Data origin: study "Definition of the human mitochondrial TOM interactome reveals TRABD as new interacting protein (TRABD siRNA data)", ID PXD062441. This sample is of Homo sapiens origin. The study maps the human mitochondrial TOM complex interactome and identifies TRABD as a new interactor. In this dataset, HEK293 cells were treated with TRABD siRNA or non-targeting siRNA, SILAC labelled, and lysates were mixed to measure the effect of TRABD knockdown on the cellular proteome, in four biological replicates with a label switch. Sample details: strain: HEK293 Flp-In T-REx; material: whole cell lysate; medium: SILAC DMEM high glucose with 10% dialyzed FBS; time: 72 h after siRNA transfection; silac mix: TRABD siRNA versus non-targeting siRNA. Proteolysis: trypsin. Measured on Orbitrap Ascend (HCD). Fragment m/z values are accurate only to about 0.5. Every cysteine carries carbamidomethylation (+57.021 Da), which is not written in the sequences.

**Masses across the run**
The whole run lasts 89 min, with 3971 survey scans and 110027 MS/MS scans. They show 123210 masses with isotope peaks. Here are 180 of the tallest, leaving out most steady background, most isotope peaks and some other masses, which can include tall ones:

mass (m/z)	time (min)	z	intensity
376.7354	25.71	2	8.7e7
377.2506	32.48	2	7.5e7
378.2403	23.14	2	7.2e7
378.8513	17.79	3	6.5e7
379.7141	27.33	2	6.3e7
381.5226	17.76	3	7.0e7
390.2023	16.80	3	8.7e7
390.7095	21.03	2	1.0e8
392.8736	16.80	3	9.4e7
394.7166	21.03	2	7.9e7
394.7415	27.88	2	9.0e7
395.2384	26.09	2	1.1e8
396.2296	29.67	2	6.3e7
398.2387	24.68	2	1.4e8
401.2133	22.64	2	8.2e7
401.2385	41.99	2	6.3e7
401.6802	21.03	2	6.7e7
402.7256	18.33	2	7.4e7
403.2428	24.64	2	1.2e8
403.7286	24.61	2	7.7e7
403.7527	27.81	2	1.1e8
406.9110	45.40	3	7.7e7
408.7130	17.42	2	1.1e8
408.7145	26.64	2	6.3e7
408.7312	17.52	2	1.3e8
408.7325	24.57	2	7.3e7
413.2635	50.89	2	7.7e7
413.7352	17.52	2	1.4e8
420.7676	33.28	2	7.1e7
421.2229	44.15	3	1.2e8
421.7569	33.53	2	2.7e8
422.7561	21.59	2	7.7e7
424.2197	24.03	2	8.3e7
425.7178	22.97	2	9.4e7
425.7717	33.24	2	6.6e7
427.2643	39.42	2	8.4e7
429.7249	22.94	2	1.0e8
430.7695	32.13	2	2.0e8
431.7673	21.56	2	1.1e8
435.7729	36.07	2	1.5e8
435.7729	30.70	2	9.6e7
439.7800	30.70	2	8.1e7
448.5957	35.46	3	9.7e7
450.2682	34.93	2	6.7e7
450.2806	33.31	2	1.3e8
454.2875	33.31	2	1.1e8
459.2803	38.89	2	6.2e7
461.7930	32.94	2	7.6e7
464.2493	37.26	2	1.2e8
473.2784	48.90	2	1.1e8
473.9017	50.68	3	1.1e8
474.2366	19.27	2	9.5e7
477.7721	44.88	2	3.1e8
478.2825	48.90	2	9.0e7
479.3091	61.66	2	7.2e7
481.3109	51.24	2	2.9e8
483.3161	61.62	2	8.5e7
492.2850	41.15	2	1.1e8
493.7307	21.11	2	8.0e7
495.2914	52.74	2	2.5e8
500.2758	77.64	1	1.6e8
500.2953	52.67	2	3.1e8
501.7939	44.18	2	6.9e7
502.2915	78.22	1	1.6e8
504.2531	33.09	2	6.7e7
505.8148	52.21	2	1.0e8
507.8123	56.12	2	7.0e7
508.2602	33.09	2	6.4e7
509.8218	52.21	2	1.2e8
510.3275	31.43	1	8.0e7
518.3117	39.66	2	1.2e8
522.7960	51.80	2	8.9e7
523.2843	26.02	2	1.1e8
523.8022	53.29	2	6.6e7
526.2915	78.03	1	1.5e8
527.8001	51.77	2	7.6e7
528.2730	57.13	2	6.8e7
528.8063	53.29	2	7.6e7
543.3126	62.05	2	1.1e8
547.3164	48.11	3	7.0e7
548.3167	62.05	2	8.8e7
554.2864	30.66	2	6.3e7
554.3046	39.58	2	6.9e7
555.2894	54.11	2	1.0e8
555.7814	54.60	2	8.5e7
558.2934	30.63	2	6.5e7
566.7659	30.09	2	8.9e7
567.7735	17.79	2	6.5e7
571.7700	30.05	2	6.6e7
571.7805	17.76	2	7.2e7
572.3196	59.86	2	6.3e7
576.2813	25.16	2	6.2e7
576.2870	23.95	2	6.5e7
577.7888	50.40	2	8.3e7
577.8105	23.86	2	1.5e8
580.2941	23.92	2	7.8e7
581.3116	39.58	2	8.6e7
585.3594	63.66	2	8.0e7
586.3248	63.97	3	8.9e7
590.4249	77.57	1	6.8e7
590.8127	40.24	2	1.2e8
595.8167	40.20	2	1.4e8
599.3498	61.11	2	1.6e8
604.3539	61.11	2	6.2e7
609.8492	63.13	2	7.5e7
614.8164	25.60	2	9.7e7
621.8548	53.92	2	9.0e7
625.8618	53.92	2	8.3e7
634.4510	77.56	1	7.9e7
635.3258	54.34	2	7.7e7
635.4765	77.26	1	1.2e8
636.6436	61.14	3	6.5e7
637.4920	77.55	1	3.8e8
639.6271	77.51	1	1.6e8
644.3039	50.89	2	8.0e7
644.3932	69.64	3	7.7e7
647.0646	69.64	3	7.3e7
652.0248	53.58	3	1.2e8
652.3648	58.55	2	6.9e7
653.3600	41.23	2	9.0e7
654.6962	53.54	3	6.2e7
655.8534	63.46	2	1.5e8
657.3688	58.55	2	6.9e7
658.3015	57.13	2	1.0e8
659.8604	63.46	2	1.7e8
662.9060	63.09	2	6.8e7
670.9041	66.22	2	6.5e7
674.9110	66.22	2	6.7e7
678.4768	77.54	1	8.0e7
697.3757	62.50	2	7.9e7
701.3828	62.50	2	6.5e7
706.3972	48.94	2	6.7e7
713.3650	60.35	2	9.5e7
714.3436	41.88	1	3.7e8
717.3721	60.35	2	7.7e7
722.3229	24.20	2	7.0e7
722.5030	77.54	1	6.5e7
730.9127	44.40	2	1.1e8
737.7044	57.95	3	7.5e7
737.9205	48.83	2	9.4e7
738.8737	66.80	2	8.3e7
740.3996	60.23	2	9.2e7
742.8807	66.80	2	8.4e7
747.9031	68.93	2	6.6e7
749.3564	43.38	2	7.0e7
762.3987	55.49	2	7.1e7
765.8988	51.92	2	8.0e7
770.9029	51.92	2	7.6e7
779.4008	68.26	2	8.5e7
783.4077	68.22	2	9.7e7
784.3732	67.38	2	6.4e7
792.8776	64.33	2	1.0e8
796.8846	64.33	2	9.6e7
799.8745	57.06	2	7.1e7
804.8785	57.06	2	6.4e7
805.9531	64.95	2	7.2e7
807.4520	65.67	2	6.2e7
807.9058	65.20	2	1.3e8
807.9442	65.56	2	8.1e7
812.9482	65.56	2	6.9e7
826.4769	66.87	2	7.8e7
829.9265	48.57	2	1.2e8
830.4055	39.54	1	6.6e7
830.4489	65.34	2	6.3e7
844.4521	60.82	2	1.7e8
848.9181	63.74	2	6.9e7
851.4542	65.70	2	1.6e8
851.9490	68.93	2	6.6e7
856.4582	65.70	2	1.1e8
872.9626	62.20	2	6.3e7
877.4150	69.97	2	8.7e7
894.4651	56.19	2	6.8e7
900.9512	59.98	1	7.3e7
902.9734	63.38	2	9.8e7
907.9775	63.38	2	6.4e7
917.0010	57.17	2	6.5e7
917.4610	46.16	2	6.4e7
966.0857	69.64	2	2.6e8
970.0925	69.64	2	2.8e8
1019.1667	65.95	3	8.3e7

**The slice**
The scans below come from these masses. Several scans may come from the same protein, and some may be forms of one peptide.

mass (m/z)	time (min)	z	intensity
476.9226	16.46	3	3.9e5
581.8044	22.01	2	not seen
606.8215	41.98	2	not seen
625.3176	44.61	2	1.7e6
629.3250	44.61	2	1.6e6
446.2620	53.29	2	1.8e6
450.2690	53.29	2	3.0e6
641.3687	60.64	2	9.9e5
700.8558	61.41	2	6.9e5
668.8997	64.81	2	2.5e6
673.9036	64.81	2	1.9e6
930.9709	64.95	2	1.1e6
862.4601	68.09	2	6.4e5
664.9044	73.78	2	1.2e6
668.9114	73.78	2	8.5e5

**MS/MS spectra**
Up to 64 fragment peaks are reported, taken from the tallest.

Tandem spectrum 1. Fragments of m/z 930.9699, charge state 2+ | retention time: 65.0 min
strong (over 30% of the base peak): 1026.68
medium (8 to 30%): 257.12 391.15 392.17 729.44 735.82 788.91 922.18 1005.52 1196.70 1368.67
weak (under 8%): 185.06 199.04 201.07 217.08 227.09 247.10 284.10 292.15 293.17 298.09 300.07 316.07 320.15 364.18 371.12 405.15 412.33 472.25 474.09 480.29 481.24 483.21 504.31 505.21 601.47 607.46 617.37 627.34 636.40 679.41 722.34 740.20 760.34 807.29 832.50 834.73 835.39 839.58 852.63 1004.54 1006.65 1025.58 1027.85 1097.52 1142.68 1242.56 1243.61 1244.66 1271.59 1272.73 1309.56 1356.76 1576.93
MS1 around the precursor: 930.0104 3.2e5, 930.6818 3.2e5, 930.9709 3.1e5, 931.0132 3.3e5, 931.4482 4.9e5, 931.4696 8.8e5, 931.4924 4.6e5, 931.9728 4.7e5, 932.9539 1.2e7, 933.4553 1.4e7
Best match: AEYEGDGIPTVFVAVAGR[+10.0083]
How sure: firm
Other candidates: none
Peak labels: 1026.68 = y10, 922.18 = precursor-18^2+, 1368.67 = y14, 1196.70 = y12, 729.44 = y7, 1005.52 = a10, 185.06 = y1, 722.34 = b7, 483.21 = y5, 807.29 = a8, 201.07 = b2, 835.39 = b8, 1027.85 = y10 isotope, 364.18 = b3, 412.33 = y4

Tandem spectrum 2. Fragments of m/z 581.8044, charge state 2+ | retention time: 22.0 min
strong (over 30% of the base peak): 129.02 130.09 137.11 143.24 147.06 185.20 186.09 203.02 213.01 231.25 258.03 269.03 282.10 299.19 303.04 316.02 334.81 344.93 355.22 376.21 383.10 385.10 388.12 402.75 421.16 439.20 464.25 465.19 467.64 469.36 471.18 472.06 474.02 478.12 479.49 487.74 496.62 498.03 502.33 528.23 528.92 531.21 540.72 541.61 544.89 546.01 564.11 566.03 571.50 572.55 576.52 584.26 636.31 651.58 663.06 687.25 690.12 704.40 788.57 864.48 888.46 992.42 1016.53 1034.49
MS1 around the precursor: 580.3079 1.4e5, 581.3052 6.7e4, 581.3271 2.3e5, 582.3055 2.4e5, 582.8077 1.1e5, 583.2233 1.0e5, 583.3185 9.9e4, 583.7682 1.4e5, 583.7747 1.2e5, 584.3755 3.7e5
Best match: no peptide assigned

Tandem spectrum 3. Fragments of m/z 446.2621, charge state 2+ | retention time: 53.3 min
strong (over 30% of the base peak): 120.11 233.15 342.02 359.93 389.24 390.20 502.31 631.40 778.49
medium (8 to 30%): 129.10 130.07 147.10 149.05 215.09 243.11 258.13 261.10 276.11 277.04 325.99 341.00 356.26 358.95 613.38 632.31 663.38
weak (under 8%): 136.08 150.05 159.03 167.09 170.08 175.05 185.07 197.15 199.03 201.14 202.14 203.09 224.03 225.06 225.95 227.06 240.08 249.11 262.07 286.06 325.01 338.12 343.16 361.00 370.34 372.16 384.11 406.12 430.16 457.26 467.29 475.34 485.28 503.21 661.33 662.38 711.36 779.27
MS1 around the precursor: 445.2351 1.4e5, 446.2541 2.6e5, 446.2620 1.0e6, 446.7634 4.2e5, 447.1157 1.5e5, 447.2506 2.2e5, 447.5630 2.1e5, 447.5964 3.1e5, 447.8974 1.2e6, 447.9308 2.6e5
Best match: IFEILEK
How sure: fair
Other candidates: LFELLEK (speculative)
The I/L forms fit the peaks equally well.
Peak labels under the best match: 120.11 = imm. F, 778.49 = y6, 631.40 = y5, 233.15 = a2, 502.31 = y4, 389.24 = y3, 613.38 = y5-18, 276.11 = y2, 258.13 = y2-18, 243.11 = b2-18, 261.10 = b2, 129.10 = y1-18, 147.10 = y1, 632.31 = y5 isotope

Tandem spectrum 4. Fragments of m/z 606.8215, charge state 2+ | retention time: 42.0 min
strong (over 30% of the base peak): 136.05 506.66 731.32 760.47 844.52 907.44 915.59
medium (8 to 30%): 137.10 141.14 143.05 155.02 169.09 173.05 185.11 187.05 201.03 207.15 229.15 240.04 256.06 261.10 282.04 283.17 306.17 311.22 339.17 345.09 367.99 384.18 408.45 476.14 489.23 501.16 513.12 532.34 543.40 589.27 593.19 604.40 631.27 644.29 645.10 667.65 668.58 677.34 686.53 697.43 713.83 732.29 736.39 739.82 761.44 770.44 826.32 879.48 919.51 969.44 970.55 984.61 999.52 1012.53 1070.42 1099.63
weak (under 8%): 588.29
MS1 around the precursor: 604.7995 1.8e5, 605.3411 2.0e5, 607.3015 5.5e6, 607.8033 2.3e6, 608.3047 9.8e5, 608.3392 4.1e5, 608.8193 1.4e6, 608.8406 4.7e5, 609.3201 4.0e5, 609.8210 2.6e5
Best match: SIPALSMETQK[+8.0142]
How sure: firm
Other candidates: none
Peak labels: 506.66 = y9^2+, 844.52 = y7, 731.32 = y6, 915.59 = y8, 1012.53 = y9, 173.05 = a2, 644.29 = y5, 201.03 = b2, 155.02 = y1, 384.18 = y3, 513.12 = y4, 732.29 = y6 isotope, 645.10 = y5 isotope

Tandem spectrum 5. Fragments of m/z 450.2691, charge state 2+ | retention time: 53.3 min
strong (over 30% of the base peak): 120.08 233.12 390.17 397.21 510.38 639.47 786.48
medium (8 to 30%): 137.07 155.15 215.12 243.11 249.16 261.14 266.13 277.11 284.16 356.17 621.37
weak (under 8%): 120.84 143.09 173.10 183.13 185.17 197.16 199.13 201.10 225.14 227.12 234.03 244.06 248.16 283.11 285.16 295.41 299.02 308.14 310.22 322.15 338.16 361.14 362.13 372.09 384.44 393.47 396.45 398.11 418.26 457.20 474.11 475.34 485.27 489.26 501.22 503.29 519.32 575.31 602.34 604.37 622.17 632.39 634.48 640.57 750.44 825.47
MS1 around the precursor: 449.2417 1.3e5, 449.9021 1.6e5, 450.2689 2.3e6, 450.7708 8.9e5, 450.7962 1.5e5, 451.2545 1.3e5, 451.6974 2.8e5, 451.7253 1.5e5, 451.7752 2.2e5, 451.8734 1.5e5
Best match: LFELLEK[+8.0142]
How sure: tentative
Other candidates: IFEILEK[+8.0142] (tentative)
The I/L forms fit the peaks equally well.
Peak labels under the best match: 786.48 = y6, 639.47 = y5, 120.08 = imm. F, 233.12 = a2, 510.38 = y4, 397.21 = y3, 390.17 = b3, 284.16 = y2, 266.13 = y2-18, 243.11 = b2-18, 621.37 = y5-18, 137.07 = y1-18, 261.14 = b2, 155.15 = y1, 503.29 = b4, 485.27 = b4-18, 475.34 = a4, 640.57 = y5 isotope, 398.11 = y3 isotope

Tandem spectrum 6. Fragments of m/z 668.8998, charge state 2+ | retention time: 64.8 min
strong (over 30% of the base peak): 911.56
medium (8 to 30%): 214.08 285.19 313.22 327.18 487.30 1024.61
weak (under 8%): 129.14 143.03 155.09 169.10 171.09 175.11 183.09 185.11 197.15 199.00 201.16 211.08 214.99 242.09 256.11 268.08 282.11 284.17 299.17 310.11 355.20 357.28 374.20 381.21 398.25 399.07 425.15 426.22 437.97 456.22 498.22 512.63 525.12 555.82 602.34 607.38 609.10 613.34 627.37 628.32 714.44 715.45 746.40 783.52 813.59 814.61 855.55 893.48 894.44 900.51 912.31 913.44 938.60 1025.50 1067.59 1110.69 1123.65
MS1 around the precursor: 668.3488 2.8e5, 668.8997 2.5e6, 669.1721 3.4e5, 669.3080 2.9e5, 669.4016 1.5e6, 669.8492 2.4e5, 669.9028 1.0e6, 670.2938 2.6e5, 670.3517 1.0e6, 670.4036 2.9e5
Best match: AAAVLPVLDLAQR
How sure: firm
Other candidates: none
Peak labels: 911.56 = y8, 1024.61 = y9, 214.08 = b3, 313.22 = b4, 285.19 = a4 or y2-18, 487.30 = y4, 143.03 = b2, 715.45 = y6, 456.22 = y8^2+, 814.61 = y7, 398.25 = a5, 426.22 = b5, 602.34 = y5, 1123.65 = y10, 175.11 = y1, 894.44 = y8-17, 1025.50 = y9 isotope, 374.20 = y3

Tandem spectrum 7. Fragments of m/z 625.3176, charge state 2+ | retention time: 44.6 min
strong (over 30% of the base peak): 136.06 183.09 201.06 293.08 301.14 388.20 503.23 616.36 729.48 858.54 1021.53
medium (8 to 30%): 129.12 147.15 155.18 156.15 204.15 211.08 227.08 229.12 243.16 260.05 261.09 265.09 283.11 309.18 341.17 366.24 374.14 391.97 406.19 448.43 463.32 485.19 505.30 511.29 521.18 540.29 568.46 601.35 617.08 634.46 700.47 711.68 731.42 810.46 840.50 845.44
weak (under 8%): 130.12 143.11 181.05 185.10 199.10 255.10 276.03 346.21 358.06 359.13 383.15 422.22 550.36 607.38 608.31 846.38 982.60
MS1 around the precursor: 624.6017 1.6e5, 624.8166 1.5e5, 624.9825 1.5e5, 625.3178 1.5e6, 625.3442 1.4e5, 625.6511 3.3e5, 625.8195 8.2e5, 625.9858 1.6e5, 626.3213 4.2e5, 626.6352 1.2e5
Best match: EVYELLDSPGK
How sure: firm
Other candidates: none
Peak labels: 729.48 = y7, 136.06 = imm. Y, 201.06 = a2, 503.23 = y5, 1021.53 = y9, 301.14 = y3, 858.54 = y8, 388.20 = y4, 374.14 = b3-18, 229.12 = b2, 129.12 = y1-18, 840.50 = y8-18, 634.46 = b5, 204.15 = y2, 147.15 = y1, 211.08 = b2-18, 283.11 = y3-18, 511.29 = y9^2+, 521.18 = b4

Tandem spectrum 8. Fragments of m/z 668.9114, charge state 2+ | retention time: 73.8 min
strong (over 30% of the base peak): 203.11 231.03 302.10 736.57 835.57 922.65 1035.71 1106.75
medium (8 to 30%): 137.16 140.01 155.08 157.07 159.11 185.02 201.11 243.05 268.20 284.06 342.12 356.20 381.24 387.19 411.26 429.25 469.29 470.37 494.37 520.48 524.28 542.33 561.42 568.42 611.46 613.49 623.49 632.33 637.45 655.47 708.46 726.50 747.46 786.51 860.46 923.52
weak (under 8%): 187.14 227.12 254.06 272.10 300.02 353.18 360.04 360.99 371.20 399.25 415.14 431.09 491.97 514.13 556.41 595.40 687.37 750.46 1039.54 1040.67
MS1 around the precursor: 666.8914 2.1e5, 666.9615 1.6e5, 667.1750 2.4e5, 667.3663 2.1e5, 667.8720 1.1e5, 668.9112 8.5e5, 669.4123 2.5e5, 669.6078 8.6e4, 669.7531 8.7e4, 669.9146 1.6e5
Best match: TEALSVIELLLK[+8.0142]
How sure: firm
Other candidates: none
Peak labels: 922.65 = y8, 231.03 = b2, 302.10 = b3, 1106.75 = y10, 203.11 = a2, 736.57 = y6, 1035.71 = y9, 835.57 = y7, 623.49 = y5, 494.37 = y4, 381.24 = y3, 155.08 = y1, 284.06 = b3-18, 268.20 = y2, 137.16 = y1-18, 923.52 = y8 isotope, 387.19 = a4, 415.14 = b4

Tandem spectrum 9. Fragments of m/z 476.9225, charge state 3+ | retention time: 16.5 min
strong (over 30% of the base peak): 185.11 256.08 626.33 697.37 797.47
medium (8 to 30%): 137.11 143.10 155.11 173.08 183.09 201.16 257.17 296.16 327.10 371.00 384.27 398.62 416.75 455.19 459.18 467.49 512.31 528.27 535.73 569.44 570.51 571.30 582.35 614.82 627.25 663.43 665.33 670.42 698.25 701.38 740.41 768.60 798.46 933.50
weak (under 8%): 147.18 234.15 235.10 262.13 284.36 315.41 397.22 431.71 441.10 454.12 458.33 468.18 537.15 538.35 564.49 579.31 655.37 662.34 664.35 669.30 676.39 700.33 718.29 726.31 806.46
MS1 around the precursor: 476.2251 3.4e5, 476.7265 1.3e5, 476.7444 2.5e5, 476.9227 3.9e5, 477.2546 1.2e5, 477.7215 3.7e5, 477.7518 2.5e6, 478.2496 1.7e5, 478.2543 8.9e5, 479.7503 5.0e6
Best match: VTSAHK[+8.0142]GPDETLR[+10.0083]
How sure: firm
Other candidates: none
Peak labels: 626.33 = y5-17, 185.11 = y1, 797.47 = y7, 467.49 = y8^2+, 665.33 = y12^2+, 933.50 = y8, 798.46 = y7 isotope, 614.82 = y11^2+, 627.25 = y5-17 isotope, 173.08 = a2, 740.41 = y6, 371.00 = y6^2+, 535.73 = y9^2+, 528.27 = y4, 571.30 = y10^2+, 201.16 = b2, 183.09 = b2-18, 458.33 = y8-18^2+

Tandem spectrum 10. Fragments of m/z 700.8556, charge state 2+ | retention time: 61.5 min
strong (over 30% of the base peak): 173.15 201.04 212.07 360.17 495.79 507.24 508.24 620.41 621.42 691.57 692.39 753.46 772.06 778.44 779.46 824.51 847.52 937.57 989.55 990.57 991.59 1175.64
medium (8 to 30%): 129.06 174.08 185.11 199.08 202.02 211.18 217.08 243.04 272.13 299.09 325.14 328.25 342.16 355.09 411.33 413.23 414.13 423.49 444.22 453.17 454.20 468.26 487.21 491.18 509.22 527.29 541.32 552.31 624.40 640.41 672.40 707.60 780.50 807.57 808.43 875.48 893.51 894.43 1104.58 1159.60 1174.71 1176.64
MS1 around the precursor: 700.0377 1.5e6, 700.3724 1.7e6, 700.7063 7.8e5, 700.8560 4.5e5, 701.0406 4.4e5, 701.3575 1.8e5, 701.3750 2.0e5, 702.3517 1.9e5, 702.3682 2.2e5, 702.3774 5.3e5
Best match: ESSCLALNDLLR[+10.0083]
How sure: firm
Other candidates: none
Peak labels: 990.57 = b9, 824.51 = y7, 753.46 = y6, 991.59 = b9 isotope, 937.57 = y8, 691.57 = precursor-18^2+, 185.11 = y1, 640.41 = y5, 411.33 = y3, 217.08 = b2, 199.08 = b2-18, 875.48 = b8

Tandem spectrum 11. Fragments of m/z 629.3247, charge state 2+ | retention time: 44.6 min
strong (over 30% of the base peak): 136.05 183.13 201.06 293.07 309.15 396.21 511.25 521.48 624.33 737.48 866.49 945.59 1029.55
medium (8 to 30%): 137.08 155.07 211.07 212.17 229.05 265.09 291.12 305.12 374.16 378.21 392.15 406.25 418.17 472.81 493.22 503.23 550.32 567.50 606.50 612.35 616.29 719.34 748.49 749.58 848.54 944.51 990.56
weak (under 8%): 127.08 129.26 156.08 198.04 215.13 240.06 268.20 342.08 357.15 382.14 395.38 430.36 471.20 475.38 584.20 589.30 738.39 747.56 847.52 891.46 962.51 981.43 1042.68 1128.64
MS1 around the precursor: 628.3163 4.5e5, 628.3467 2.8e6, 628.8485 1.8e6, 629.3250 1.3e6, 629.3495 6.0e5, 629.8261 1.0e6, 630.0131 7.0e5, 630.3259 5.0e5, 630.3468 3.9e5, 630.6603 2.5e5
Relative to scan 7, the neutral mass is about 8.01 Da heavier. Recurring here: that scan's b2. Shifted by that mass: scan 7's y1 to 155.07, y2 to 212.17, y3 to 309.15, y4 to 396.21, y5 to 511.25.
Best match: EVYELLDSPGK[+8.0142]
How sure: firm
Other candidates: none
Peak labels: 136.05 = imm. Y, 737.48 = y7, 1029.55 = y9, 309.15 = y3, 201.06 = a2, 624.33 = y6, 866.49 = y8, 396.21 = y4, 511.25 = y5, 229.05 = b2, 848.54 = y8-18, 374.16 = b3-18, 503.23 = b4-18, 212.17 = y2, 155.07 = y1, 211.07 = b2-18, 493.22 = a4 or y5-18, 291.12 = y3-18, 392.15 = b3, 719.34 = y7-18 or a6, 616.29 = b5-18, 378.21 = y4-18, 747.56 = b6, 738.39 = y7 isotope, 1128.64 = y10

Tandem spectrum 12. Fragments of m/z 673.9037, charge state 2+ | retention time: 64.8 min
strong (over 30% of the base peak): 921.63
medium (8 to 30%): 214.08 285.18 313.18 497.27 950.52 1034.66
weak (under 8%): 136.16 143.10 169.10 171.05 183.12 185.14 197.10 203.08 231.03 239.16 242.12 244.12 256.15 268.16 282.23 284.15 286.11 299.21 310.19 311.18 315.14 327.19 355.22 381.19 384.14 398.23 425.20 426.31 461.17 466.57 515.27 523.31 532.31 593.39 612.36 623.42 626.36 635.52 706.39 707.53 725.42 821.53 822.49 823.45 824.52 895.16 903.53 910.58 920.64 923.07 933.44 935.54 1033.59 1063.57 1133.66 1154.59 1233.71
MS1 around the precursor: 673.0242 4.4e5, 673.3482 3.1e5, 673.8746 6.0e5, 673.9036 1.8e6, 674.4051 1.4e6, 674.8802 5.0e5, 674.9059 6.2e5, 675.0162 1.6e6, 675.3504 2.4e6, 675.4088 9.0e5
Compared with scan 6, the neutral mass is about 10.01 Da heavier. The peaks in common include that scan's b2, b3 and b5. Moved by the same mass: scan 6's y1 to 185.14, y3 to 384.14, y4 to 497.27, y5 to 612.36, y6 to 725.42.
Best match: AAAVLPVLDLAQR[+10.0083]
How sure: firm
Other candidates: none
Peak labels: 921.63 = y8, 1034.66 = y9 or b11, 313.18 = y2 or b4, 214.08 = b3, 497.27 = y4, 285.18 = a4, 725.42 = y6, 143.10 = b2, 822.49 = a9, 612.36 = y5, 824.52 = y7, 426.31 = b5, 1133.66 = y10, 398.23 = a5, 903.53 = y8-18, 185.14 = y1, 523.31 = b6, 384.14 = y3

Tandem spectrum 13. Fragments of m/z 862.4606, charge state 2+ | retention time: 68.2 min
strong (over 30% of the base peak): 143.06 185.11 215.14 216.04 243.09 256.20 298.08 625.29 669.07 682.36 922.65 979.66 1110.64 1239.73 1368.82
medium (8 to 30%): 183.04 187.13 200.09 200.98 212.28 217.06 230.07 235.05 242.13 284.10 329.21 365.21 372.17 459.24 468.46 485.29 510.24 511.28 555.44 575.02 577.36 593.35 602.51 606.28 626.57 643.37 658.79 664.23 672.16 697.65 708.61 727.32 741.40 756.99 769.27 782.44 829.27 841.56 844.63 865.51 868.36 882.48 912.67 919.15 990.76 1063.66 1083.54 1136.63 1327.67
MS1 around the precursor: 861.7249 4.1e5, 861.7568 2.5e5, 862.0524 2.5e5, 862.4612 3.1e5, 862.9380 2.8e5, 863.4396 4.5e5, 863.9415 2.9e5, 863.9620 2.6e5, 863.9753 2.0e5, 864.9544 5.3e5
Best match: IELEEMGPSLDLVLR[+10.0083]
How sure: firm
Other candidates: none
Peak labels: 979.66 = y9, 922.65 = y8, 1110.64 = y10, 243.09 = b2, 185.11 = y1, 1368.82 = y12, 1239.73 = y11, 625.29 = y5, 215.14 = a2, 298.08 = y2, 1327.67 = b12, 727.32 = b6-18, 485.29 = b4, 510.24 = y4, 741.40 = y13^2+

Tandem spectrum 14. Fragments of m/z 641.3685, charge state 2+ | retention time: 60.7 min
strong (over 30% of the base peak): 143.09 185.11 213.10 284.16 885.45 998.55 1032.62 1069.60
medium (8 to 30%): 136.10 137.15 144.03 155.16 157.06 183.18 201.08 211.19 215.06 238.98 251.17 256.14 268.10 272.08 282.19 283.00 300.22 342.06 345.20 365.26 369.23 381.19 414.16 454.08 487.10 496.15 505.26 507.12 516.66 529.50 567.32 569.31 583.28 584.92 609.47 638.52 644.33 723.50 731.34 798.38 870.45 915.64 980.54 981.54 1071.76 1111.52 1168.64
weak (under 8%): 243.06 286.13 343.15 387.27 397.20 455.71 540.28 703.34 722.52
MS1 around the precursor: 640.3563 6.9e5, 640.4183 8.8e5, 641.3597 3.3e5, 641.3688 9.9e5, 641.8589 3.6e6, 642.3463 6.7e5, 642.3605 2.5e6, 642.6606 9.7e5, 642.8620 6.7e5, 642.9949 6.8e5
Best match: IVAISCAADILK[+8.0142]
How sure: firm
Other candidates: none
Peak labels: 1069.60 = y10, 885.45 = y8, 185.11 = a2, 998.55 = y9, 284.16 = b3, 213.10 = b2, 256.14 = a3, 567.32 = y5, 137.15 = y1-18, 981.54 = y9-17, 798.38 = y7, 1168.64 = y11, 268.10 = y2, 155.16 = y1, 584.92 = y11^2+, 381.19 = y3, 638.52 = y6, 251.17 = y2-17, 644.33 = b6, 369.23 = a4, 980.54 = y9-18, 397.20 = b4

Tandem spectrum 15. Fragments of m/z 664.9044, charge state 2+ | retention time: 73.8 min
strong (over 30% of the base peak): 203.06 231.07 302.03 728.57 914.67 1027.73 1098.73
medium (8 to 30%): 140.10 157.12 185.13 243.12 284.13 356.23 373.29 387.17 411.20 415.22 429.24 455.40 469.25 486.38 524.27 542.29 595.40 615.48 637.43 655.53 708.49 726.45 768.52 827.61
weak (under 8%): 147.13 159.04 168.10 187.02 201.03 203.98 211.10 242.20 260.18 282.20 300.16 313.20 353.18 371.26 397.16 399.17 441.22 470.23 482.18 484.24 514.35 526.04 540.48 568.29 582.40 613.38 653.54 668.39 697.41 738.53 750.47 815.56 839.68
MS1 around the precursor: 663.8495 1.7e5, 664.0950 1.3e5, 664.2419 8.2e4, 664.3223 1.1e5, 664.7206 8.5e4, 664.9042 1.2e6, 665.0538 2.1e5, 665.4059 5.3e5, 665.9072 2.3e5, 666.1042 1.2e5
Against scan 8, this peptide measures about 8.01 Da lighter. The peaks in common include that scan's b2, b3 and b4. Moved by the same mass: that scan's y1 to 147.13, y2 to 260.18, y3 to 373.29, y4 to 486.38, y5 to 615.48.
Best match: TEALSVIELLLK
How sure: firm
Other candidates: none
Peak labels: 914.67 = y8, 231.07 = b2, 1098.73 = y10, 302.03 = b3, 203.06 = a2, 728.57 = y6, 1027.73 = y9, 827.61 = y7, 615.48 = y5, 486.38 = y4, 373.29 = y3, 243.12 = y2-17, 284.13 = b3-18, 387.17 = a4, 415.22 = b4, 260.18 = y2, 815.56 = a8, 697.41 = b7-17, 484.24 = b5-18, 397.16 = b4-18, 147.13 = y1, 514.35 = y9^2+, 242.20 = y2-18

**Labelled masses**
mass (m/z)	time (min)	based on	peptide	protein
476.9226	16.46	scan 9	VTSAHK[+8.0142]GPDETLR[+10.0083]	PAICS
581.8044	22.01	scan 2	unassigned	-
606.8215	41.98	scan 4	SIPALSMETQK[+8.0142]	CHAMP1
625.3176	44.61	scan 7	EVYELLDSPGK	PAICS
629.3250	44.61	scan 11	EVYELLDSPGK[+8.0142]	PAICS
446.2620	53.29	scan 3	IFEILEK (I or L uncertain)	PAICS (or a close relative)
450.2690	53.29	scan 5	LFELLEK[+8.0142] (I or L uncertain)	PAICS (or a close relative)
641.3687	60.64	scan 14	IVAISCAADILK[+8.0142]	ECPAS
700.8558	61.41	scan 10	ESSCLALNDLLR[+10.0083]	ECPAS
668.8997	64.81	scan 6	AAAVLPVLDLAQR	NDUFV2
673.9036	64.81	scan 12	AAAVLPVLDLAQR[+10.0083]	NDUFV2
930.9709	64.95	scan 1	AEYEGDGIPTVFVAVAGR[+10.0083]	PAICS
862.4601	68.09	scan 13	IELEEMGPSLDLVLR[+10.0083]	RPF2
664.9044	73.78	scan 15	TEALSVIELLLK	ECPAS
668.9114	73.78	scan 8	TEALSVIELLLK[+8.0142]	ECPAS

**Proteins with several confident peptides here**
- Scans 1, 3, 5, 7, 9 and 11: 5 peptides of Bifunctional phosphoribosylaminoimidazole carboxylase/phosphoribosylaminoimidazole succinocarboxamide synthetase (PAICS, P22234). These scans cover residues 20-30, 172-178, 299-311 and 314-331 of its 425 residues. 2 of the peptides could also come from a close relative.
- Scans 8, 10, 14 and 15: 3 peptides of Proteasome adapter and scaffold protein ECM29 (ECPAS, Q5VYK3). These scans cover residues 1180-1191, 1633-1644 and 1785-1796 of its 1845 residues.